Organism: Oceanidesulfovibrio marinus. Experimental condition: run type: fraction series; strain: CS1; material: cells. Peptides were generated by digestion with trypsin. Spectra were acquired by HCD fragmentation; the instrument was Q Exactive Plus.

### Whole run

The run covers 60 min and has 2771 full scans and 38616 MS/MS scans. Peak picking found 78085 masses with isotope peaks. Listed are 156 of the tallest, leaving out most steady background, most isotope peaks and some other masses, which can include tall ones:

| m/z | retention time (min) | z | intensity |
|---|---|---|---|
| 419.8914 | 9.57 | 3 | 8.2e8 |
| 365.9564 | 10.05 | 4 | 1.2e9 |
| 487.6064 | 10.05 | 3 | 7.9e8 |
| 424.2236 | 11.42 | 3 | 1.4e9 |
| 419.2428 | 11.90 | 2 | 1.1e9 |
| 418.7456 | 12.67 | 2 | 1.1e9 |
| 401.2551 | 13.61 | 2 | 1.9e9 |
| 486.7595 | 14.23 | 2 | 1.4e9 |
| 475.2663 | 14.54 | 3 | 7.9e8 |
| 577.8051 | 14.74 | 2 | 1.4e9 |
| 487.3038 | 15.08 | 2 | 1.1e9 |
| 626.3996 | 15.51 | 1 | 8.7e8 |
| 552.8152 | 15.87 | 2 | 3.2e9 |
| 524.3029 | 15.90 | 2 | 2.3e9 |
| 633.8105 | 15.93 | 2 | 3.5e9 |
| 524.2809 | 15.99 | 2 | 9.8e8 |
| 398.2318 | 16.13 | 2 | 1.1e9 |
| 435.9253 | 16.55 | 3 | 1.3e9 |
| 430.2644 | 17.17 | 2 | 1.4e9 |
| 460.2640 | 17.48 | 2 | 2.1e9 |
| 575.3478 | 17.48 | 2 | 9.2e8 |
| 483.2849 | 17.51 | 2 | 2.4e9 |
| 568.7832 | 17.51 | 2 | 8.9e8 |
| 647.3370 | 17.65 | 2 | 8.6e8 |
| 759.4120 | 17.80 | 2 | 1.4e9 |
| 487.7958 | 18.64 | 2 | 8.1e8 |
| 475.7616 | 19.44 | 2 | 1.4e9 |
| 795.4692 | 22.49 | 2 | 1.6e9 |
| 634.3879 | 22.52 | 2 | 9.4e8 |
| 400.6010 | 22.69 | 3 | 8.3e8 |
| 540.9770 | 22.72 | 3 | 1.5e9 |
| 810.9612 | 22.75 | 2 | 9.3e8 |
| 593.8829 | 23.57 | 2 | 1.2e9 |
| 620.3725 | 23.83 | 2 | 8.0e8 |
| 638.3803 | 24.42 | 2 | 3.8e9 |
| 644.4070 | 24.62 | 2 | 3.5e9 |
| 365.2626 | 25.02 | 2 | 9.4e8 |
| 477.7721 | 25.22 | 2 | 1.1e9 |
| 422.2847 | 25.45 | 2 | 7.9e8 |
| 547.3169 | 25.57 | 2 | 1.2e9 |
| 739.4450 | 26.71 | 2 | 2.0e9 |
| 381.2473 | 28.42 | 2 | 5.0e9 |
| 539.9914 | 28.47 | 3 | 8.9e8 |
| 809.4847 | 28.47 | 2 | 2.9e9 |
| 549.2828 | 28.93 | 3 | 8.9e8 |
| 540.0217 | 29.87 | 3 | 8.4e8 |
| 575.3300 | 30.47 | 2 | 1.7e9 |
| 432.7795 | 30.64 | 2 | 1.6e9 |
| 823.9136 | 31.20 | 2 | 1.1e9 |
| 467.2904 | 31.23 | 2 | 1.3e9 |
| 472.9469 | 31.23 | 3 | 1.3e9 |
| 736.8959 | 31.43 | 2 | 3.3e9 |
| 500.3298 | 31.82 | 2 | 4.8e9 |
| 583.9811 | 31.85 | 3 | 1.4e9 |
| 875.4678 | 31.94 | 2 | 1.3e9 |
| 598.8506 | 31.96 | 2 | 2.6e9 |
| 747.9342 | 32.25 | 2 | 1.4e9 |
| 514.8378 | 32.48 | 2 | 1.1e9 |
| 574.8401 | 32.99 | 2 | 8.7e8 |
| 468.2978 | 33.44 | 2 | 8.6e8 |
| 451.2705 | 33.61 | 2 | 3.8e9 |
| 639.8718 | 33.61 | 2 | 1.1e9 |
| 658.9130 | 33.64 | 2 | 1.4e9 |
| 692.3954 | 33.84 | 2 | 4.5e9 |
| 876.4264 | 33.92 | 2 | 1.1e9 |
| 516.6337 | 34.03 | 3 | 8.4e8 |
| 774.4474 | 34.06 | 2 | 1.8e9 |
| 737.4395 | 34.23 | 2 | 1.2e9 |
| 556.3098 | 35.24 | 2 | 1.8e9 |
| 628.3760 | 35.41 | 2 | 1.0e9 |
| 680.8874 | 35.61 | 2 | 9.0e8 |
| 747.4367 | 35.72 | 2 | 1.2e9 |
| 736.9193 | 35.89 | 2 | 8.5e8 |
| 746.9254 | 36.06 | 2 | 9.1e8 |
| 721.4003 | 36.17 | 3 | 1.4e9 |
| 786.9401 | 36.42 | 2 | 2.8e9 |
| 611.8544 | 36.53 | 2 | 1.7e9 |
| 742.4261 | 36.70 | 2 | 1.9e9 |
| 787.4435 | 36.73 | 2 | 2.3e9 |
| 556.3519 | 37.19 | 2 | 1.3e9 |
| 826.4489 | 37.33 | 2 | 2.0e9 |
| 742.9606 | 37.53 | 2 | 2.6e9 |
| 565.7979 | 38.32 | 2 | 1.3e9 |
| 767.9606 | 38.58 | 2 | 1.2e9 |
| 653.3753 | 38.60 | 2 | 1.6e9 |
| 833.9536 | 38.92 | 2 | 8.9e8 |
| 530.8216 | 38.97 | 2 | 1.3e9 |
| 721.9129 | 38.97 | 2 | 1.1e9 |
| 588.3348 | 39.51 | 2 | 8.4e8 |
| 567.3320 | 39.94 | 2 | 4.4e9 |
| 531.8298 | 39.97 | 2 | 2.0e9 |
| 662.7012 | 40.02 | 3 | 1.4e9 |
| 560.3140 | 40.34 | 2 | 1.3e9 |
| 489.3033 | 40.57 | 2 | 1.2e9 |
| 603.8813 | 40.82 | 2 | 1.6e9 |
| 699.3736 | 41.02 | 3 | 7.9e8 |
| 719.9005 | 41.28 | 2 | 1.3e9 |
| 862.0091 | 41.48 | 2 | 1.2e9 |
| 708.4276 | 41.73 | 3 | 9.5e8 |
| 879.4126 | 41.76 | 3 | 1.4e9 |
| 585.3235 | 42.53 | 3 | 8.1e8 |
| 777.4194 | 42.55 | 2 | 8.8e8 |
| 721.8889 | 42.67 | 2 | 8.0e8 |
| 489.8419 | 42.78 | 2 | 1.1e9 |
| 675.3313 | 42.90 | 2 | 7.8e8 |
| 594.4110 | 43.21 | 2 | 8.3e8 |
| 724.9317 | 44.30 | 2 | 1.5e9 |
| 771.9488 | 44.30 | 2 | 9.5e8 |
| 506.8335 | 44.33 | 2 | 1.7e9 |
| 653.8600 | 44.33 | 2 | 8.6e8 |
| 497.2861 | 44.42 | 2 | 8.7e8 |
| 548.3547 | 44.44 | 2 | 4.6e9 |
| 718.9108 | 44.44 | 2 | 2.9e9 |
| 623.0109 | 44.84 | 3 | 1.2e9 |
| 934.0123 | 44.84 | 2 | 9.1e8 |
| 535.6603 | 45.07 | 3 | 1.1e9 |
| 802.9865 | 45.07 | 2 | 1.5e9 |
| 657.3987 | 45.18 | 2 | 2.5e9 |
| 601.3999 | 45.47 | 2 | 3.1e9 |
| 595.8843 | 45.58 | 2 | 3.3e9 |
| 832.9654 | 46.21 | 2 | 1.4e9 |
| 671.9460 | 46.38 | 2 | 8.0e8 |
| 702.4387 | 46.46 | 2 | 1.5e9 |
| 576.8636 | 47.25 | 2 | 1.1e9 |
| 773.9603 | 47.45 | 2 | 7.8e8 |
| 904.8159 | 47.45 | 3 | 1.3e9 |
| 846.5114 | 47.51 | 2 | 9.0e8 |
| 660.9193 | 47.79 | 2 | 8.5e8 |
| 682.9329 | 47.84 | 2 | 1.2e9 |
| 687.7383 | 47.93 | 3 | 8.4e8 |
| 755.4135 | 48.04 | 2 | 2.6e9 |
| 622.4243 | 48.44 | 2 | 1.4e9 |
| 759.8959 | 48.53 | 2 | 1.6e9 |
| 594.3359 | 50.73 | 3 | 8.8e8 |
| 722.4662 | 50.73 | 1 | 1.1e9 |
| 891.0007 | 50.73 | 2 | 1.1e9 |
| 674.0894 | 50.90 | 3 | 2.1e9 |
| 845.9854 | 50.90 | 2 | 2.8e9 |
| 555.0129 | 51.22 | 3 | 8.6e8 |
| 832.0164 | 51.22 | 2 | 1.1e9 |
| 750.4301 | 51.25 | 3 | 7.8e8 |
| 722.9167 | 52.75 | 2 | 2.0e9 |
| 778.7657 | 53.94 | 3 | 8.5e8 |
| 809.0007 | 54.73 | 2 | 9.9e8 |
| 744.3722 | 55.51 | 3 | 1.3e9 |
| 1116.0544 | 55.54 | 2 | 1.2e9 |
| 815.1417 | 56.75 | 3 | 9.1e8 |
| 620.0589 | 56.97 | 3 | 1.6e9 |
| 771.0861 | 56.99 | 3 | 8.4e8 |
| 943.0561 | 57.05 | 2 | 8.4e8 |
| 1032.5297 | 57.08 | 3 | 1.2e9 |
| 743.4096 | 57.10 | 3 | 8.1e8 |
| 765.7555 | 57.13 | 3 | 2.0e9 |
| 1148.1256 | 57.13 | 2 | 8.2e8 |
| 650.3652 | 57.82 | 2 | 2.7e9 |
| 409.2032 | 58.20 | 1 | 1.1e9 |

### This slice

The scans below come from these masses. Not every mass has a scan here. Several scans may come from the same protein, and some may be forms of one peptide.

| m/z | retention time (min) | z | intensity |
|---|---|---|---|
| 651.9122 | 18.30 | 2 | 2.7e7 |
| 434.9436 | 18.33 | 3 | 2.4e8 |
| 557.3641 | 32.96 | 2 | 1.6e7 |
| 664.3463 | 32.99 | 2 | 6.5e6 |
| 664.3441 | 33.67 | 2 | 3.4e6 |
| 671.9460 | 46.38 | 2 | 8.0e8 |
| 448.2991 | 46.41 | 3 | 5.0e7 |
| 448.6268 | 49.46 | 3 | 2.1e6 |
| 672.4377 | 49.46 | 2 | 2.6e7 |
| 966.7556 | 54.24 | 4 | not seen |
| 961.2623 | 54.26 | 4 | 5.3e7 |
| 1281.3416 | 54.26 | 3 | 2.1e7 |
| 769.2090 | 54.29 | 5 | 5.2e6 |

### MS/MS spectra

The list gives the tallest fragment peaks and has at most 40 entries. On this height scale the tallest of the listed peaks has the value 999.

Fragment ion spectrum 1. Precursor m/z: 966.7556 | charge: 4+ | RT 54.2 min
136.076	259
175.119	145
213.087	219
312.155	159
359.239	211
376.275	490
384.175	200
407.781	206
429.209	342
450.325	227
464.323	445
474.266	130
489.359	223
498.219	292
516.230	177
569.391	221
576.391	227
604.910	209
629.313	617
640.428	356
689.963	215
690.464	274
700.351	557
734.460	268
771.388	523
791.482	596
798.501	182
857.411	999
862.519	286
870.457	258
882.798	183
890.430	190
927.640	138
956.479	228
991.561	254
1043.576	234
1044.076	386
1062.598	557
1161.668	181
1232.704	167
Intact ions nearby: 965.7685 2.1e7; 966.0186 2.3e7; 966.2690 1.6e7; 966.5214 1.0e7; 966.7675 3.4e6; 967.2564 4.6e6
Proposed sequence: [TMT6plex]-K[TMT6plex]LNIPIAAVTDTNC[Carbamidomethyl]DPDVIDYVVPGNDDAIR with a sodium ion in place of a proton (+21.982 Da) (unlocalised) (prob. 0.40)
Source protein: Small ribosomal subunit protein uS2 (rpsB, A0A6P1ZKW0), if the peptide is right
Peak assignments: 136.076 (imm(Y)), 175.119 (y1+), 359.239 (y3+), 407.781 (b3++), 429.209 (y8++), 464.323 (b4++), 474.266 (y4+), 569.391 (b6++), 604.910 (b7++), 640.428 (b8++), 689.963 (b9++), 690.464 (b9++ M+1), 857.411 (y8+), 890.430 (y16++), 927.640 (b4+), 956.479 (y9+)

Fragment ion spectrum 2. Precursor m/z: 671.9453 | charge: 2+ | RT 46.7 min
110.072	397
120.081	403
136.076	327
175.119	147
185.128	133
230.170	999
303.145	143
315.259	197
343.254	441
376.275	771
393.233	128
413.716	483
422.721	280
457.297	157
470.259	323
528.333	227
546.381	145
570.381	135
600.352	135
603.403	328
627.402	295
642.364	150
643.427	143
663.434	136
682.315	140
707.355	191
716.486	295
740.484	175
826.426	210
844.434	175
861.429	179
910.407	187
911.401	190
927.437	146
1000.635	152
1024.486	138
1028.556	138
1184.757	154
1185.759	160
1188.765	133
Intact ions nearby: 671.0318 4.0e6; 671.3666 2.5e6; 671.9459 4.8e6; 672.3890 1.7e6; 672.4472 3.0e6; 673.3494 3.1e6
Proposed sequence: [TMT6plex]-LNAVLGGIK[TMT6plex] (prob. 0.99)
Source protein: Small ribosomal subunit protein uS2 (rpsB, A0A6P1ZKW0)
Peak assignments: 230.170 (intact tag), 315.259 (a1+), 343.254 (b1+), 376.275 (y1+), 457.297 (b2+), 528.333 (b3+), 546.381 (y3+), 603.403 (y4+), 627.402 (b4+), 663.434 (p-NH3++), 716.486 (y5+), 740.484 (b5+), 1000.635 (y8+)

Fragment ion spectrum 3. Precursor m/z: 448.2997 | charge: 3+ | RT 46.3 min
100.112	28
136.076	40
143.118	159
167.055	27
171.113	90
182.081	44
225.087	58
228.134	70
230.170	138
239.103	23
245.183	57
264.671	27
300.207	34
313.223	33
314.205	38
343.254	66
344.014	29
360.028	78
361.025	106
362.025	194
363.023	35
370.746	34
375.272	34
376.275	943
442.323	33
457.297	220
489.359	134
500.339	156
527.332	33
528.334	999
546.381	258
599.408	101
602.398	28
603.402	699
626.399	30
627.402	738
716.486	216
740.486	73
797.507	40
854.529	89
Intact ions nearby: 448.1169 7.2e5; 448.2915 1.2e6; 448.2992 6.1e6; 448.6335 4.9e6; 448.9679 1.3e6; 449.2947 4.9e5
Same neutral mass as scan 2, in a different charge state and at about the same time. Shared peaks include scan 2's b2+, b3+, b4+, b5+, y1+, y3+, y4+ and y5+.
Proposed sequence: [TMT6plex]-LNAVLGGIK[TMT6plex] (prob. 0.99)
Source protein: Small ribosomal subunit protein uS2 (rpsB, A0A6P1ZKW0)
Peak assignments: 143.118 (internal AV-CO), 171.113 (internal AV), 228.134 (internal LGG), 230.170 (intact tag), 245.183 (y2++), 343.254 (b1+), 376.275 (y1+), 457.297 (b2+), 489.359 (y2+), 500.339 (a3+), 528.334 (b3+), 546.381 (y3+), 599.408 (a4+), 603.402 (y4+), 627.402 (b4+), 716.486 (y5+), 740.486 (b5+), 797.507 (b6+), 854.529 (b7+)

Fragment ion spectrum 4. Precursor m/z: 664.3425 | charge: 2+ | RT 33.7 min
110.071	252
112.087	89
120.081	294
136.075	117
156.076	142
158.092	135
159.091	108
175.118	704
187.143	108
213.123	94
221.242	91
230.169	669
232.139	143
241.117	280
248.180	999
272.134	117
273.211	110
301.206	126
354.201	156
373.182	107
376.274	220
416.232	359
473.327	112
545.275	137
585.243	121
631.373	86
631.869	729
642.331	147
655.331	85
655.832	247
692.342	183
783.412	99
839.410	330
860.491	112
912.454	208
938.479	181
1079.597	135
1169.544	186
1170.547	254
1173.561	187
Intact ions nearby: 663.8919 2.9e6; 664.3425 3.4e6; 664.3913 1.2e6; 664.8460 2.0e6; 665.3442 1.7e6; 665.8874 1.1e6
Proposed sequence: [TMT6plex]-ADQ[Deamidated]FFVTNR (prob. 0.90)
Source protein: Small ribosomal subunit protein uS2 (rpsB, A0A6P1ZKW0)
Peak assignments: 112.087 (imm(R-NH3)), 120.081 (imm(F)), 158.092 (y1-NH3+), 175.118 (y1+), 230.169 (intact tag), 272.134 (y2-NH3+), 273.211 (a1+), 301.206 (b1+), 373.182 (y3-NH3+), 416.232 (b2+), 545.275 (b3+), 655.832 (p-NH3++), 692.342 (b4+), 783.412 (y6+), 839.410 (b5+), 912.454 (y7+), 938.479 (b6+)

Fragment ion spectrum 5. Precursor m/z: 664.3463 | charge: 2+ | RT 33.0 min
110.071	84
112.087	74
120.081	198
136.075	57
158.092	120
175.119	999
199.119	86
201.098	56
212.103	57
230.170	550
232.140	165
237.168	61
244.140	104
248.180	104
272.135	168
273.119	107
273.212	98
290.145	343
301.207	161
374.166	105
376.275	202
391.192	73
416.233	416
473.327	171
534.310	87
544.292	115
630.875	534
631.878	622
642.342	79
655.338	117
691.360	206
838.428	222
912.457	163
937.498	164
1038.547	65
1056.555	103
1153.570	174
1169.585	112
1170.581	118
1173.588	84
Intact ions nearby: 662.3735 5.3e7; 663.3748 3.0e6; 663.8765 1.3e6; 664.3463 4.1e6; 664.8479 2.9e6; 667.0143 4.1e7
The same precursor as scan 4. A modification may sit on another residue here, which would move the fragments between the two sites. Recurring here: scan 4's b1+, b2+, y1+ and y7+.
Proposed sequence: [TMT6plex]-ADQFFVTN[Deamidated]R (prob. 0.99)
Source protein: Small ribosomal subunit protein uS2 (rpsB, A0A6P1ZKW0)
Peak assignments: 112.087 (imm(R-NH3)), 120.081 (imm(F)), 158.092 (y1-NH3+), 175.119 (y1+), 230.170 (intact tag), 272.135 (y2-H2O+), 273.119 (y2-NH3+), 273.212 (a1+), 290.145 (y2+), 301.207 (b1+), 374.166 (y3-NH3+), 391.192 (y3+), 416.233 (b2+), 544.292 (b3+), 655.338 (p-H2O++), 691.360 (b4+), 838.428 (b5+), 912.457 (y7+), 937.498 (b6+), 1038.547 (b7+), 1153.570 (b8+)

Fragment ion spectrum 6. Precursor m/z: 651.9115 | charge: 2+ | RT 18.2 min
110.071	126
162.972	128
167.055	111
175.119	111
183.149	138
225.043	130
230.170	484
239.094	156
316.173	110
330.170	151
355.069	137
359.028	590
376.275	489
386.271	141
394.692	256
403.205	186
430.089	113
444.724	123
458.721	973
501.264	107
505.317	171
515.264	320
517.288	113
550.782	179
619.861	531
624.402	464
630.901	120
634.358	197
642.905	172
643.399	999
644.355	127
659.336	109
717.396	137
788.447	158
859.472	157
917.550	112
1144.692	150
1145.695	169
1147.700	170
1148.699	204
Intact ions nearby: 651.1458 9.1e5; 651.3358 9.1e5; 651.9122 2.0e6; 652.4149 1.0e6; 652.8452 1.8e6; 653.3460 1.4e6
Proposed sequence: [TMT6plex]-REEIAVK[TMT6plex] (prob. 0.55); or [TMT6plex]-REEILGK[TMT6plex] (prob. 0.30)
Source protein: Small ribosomal subunit protein uS2 (rpsB, A0A6P1ZKW0), if the peptide is right
Peak assignments for the first candidate: 230.170 (intact tag), 376.275 (y1+), 386.271 (b1+), 642.905 (p-H2O++), 643.399 (p-NH3++), 644.355 (b3+), 917.550 (y6+)

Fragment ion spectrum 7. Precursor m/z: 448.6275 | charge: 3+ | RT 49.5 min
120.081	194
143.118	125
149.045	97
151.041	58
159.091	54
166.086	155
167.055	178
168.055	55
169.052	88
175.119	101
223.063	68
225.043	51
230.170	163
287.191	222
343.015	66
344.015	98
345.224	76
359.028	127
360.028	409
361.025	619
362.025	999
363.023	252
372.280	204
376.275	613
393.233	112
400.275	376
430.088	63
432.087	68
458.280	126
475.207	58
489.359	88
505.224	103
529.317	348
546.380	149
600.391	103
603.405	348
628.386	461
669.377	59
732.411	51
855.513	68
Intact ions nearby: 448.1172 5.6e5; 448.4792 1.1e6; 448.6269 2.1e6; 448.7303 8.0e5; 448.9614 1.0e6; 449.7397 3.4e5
Compared with scan 3, the neutral mass is about 0.98 Da heavier. Recurring here: scan 3's y1+, y2+, y3+ and y4+. Moved by the same mass: that scan's b2+ to 458.280, b3+ to 529.317, b4+ to 628.386, b7+ to 855.513.
Proposed sequence: [TMT6plex]-LN[Deamidated]AVLGGIK[TMT6plex] (prob. 0.98)
Source protein: Small ribosomal subunit protein uS2 (rpsB, A0A6P1ZKW0)
Peak assignments: 230.170 (intact tag), 376.275 (y1+), 458.280 (b2+), 489.359 (y2+), 529.317 (b3+), 546.380 (y3+), 600.391 (a4+), 603.405 (y4+), 628.386 (b4+), 855.513 (b7+)

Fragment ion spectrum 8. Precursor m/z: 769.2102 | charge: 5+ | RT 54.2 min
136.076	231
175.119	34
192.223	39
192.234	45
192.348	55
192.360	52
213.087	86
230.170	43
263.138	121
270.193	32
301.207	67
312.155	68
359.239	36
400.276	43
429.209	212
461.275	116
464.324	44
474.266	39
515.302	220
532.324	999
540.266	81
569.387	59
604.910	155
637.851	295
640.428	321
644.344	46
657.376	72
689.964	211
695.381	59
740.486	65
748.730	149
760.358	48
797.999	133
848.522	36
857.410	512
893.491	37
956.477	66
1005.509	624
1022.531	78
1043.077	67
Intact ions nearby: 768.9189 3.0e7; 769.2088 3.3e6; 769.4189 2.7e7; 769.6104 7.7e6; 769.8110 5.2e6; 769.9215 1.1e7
Proposed sequence: [TMT6plex]-K[TMT6plex]LNIPIAAVTDTNC[Carbamidomethyl]DPDVIDYVVPGNDDAIR (prob. 0.99)
Source protein: Small ribosomal subunit protein uS2 (rpsB, A0A6P1ZKW0)
Peak assignments: 136.076 (imm(Y)), 175.119 (y1+), 230.170 (intact tag), 270.193 (y2-H2O+), 312.155 (internal PDV), 359.239 (y3+), 429.209 (y8++), 464.324 (b4++), 474.266 (y4+), 540.266 (internal PDVID), 569.387 (b6++), 604.910 (b7++), 640.428 (b8++), 689.964 (b9++), 740.486 (b10++), 760.358 (y7+), 797.999 (b11++), 848.522 (b12++), 857.410 (y8+), 956.477 (y9+), 1043.077 (b15++)

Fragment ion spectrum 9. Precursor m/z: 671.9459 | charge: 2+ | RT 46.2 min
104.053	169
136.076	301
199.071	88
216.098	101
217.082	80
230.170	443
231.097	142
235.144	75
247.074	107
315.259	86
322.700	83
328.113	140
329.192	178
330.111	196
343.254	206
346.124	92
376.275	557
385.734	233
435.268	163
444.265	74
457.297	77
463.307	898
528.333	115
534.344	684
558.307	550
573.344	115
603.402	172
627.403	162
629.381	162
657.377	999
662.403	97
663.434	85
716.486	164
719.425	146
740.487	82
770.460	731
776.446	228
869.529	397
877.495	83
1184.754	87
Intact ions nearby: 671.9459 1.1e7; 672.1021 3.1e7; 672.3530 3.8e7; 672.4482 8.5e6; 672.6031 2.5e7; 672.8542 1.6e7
Same neutral mass as scan 3, at another charge and at about the same time. Shared peaks include scan 3's b1+, b2+, b3+, b4+, b5+, y1+, y4+ and y5+.
Proposed sequence: [TMT6plex]-LNAVLGGIK[TMT6plex] (prob. 0.99)
Source protein: Small ribosomal subunit protein uS2 (rpsB, A0A6P1ZKW0)
Peak assignments: 230.170 (intact tag), 315.259 (a1+), 343.254 (b1+), 376.275 (y1+), 457.297 (b2+), 528.333 (b3+), 603.402 (y4+), 627.403 (b4+), 663.434 (p-NH3++), 716.486 (y5+), 740.487 (b5+)
Probably co-isolated: [TMT6plex]-DVNVLVMDTEVYSNTGGQASK[TMT6plex], charge 4, m/z 672.10; its peaks: 444.265 (b2+), 463.307 (y2+), 534.344 (y3+), 558.307 (b3+), 657.377 (b4+), 662.403 (y4+), 719.425 (y5+), 770.460 (b5+), 776.446 (y6+), 869.529 (b6+), 877.495 (y7+)

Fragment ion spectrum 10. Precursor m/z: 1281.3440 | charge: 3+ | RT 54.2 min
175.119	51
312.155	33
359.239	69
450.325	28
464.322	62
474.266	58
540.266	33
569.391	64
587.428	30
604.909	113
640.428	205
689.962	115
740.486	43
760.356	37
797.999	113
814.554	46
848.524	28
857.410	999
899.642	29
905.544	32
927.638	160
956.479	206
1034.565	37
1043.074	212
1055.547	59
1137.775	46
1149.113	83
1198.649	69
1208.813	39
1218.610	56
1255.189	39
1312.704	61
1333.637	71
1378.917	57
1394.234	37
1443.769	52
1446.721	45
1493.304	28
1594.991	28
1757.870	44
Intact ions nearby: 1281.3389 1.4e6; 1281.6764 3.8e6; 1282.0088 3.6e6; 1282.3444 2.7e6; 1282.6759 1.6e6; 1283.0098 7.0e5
Same neutral mass as scan 8, in a different charge state and at about the same time. The peaks in common include that scan's b12++, b15++, y1+, y3+, y4+, y7+, y8+ and y9+.
Proposed sequence: [TMT6plex]-K[TMT6plex]LNIPIAAVTDTNC[Carbamidomethyl]DPDVIDYVVPGNDDAIR (prob. 0.99)
Source protein: Small ribosomal subunit protein uS2 (rpsB, A0A6P1ZKW0)
Peak assignments: 175.119 (y1+), 312.155 (internal PDV), 359.239 (y3+), 464.322 (b4++), 474.266 (y4+), 540.266 (internal PDVID), 569.391 (b6++), 587.428 (b1+), 604.909 (b7++), 640.428 (b8++), 689.962 (b9++), 740.486 (b10++), 760.356 (y7+), 797.999 (b11++), 814.554 (b3+), 848.524 (b12++), 857.410 (y8+), 899.642 (a4+), 905.544 (b13++), 927.638 (b4+), 956.479 (y9+), 1034.565 (b15-NH3++), 1043.074 (b15++), 1055.547 (y10+), 1137.775 (b6+), 1149.113 (b17++), 1198.649 (b18++), 1208.813 (b7+), 1218.610 (y11+), 1255.189 (b19++), 1312.704 (b20++), 1333.637 (y12+), 1378.917 (b9+), 1394.234 (b21++), 1443.769 (b22++), 1446.721 (y13+), 1493.304 (b23++), 1594.991 (b11+), 1757.870 (y16+)

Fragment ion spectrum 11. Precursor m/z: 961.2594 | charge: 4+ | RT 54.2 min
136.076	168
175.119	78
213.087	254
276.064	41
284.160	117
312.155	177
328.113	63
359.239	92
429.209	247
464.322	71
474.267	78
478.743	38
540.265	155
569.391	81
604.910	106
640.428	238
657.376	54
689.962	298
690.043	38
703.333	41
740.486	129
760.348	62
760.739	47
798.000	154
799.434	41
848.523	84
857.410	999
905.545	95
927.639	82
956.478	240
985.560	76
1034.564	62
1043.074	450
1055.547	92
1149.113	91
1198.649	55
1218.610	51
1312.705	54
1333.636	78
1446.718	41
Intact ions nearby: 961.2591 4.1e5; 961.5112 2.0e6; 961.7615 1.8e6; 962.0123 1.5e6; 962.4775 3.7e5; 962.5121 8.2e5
Same neutral mass as scan 10, at another charge and at about the same time. The peaks in common include that scan's y3+, y4+, y8+, y9+, y10+, y11+, y12+ and y13+.
Proposed sequence: [TMT6plex]-K[TMT6plex]LNIPIAAVTDTNC[Carbamidomethyl]DPDVIDYVVPGNDDAIR (prob. 0.99)
Source protein: Small ribosomal subunit protein uS2 (rpsB, A0A6P1ZKW0)
Peak assignments: 136.076 (imm(Y)), 175.119 (y1+), 213.087 (internal DP), 276.064 (internal C[Carbamidomethyl]D), 312.155 (internal PDV), 328.113 (internal DPD), 359.239 (y3+), 429.209 (y8++), 464.322 (b4++), 474.267 (y4+), 478.743 (y9++), 540.265 (internal PDVID), 569.391 (b6++), 604.910 (b7++), 640.428 (b8++), 689.962 (b9++), 703.333 (y6+), 740.486 (b10++), 798.000 (b11++), 848.523 (b12++), 857.410 (y8+), 905.545 (b13++), 927.639 (b4+), 956.478 (y9+), 985.560 (b14++), 1034.564 (b15-NH3++), 1043.074 (b15++), 1055.547 (y10+), 1149.113 (b17++), 1198.649 (b18++), 1218.610 (y11+), 1312.705 (b20++), 1333.636 (y12+), 1446.718 (y13+)

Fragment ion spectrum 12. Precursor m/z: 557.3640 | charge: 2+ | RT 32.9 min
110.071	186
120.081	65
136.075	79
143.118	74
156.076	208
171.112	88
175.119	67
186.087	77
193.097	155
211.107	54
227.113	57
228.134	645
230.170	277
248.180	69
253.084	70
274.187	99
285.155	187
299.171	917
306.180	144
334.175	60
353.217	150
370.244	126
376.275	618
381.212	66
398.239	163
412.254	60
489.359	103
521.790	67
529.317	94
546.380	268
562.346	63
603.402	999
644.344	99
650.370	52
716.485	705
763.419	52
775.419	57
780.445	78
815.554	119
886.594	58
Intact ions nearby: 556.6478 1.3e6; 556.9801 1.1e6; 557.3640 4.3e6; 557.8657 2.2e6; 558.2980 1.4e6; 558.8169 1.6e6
Relative to scan 2, this peptide measures about 229.16 Da lighter. Recurring here: scan 2's y1+, y3+, y4+ and y5+. Shifted by that mass: that scan's b2+ to 228.134, b3+ to 299.171, b4+ to 398.239.
Proposed sequence: LNAVLGGIK[TMT6plex] (prob. 0.99)
Source protein: Small ribosomal subunit protein uS2 (rpsB, A0A6P1ZKW0)
Peak assignments: 143.118 (internal AV-CO), 171.112 (internal AV), 186.087 (internal NA), 211.107 (b2-NH3+), 228.134 (b2+), 230.170 (intact tag), 285.155 (internal NAV), 299.171 (b3+), 370.244 (a4+), 376.275 (y1+), 381.212 (b4-NH3+), 398.239 (b4+), 489.359 (y2+), 546.380 (y3+), 603.402 (y4+), 716.485 (y5+), 815.554 (y6+), 886.594 (y7+)

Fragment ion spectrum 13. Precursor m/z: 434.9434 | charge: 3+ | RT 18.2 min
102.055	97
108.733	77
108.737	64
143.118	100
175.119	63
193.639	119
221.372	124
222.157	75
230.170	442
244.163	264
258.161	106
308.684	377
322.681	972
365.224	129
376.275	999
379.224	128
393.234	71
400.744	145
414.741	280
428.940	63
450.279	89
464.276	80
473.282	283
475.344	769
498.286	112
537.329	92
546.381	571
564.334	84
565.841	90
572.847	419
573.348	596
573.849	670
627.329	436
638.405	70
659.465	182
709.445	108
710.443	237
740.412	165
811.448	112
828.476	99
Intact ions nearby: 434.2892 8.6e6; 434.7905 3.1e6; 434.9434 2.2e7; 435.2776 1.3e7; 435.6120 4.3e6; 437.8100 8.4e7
Proposed sequence: [TMT6plex]-REEIAVK[TMT6plex] (prob. 0.99)
Source protein: Small ribosomal subunit protein uS2 (rpsB, A0A6P1ZKW0)
Peak assignments: 102.055 (imm(E)), 193.639 (b1++), 230.170 (intact tag), 258.161 (b2++), 322.681 (b3++), 376.275 (y1+), 379.224 (b4++), 414.741 (b5++), 428.940 (p-H2O+++), 464.276 (b6++), 475.344 (y2+), 498.286 (b2-NH3+), 546.381 (y3+), 627.329 (b3-NH3+), 659.465 (y4+), 740.412 (b4-NH3+), 811.448 (b5-NH3+), 828.476 (b5+)

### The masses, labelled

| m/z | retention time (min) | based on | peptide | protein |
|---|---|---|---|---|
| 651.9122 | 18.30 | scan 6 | [TMT6plex]-REEIAVK[TMT6plex] (uncertain) | rpsB, if the peptide is right |
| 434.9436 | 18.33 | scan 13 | [TMT6plex]-REEIAVK[TMT6plex] | rpsB |
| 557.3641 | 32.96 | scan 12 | LNAVLGGIK[TMT6plex] | rpsB |
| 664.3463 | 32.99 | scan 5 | [TMT6plex]-ADQFFVTN[Deamidated]R | rpsB |
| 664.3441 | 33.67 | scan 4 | [TMT6plex]-ADQ[Deamidated]FFVTNR | rpsB |
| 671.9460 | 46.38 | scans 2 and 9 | [TMT6plex]-LNAVLGGIK[TMT6plex] | rpsB |
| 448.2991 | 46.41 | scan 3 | [TMT6plex]-LNAVLGGIK[TMT6plex] | rpsB |
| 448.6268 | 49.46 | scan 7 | [TMT6plex]-LN[Deamidated]AVLGGIK[TMT6plex] | rpsB |
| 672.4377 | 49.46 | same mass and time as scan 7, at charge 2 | [TMT6plex]-LN[Deamidated]AVLGGIK[TMT6plex] | rpsB |
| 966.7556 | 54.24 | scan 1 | [TMT6plex]-K[TMT6plex]LNIPIAAVTDTNC[Carbamidomethyl]DPDVIDYVVPGNDDAIR with a sodium ion in place of a proton (+21.982 Da); the site is not settled (only a guess) | rpsB, if the peptide is right |
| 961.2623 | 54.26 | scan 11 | [TMT6plex]-K[TMT6plex]LNIPIAAVTDTNC[Carbamidomethyl]DPDVIDYVVPGNDDAIR | rpsB |
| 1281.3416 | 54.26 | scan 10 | [TMT6plex]-K[TMT6plex]LNIPIAAVTDTNC[Carbamidomethyl]DPDVIDYVVPGNDDAIR | rpsB |
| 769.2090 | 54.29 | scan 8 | [TMT6plex]-K[TMT6plex]LNIPIAAVTDTNC[Carbamidomethyl]DPDVIDYVVPGNDDAIR | rpsB |

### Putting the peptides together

- Scans 2, 3, 4, 5, 7, 8, 9, 10, 11, 12 and 13: 4 peptides of Small ribosomal subunit protein uS2 (rpsB, A0A6P1ZKW0). These scans cover residues 87-95, 144-152, 168-174 and 178-208 of its 313 residues. Scans 1 and 6 may belong here too.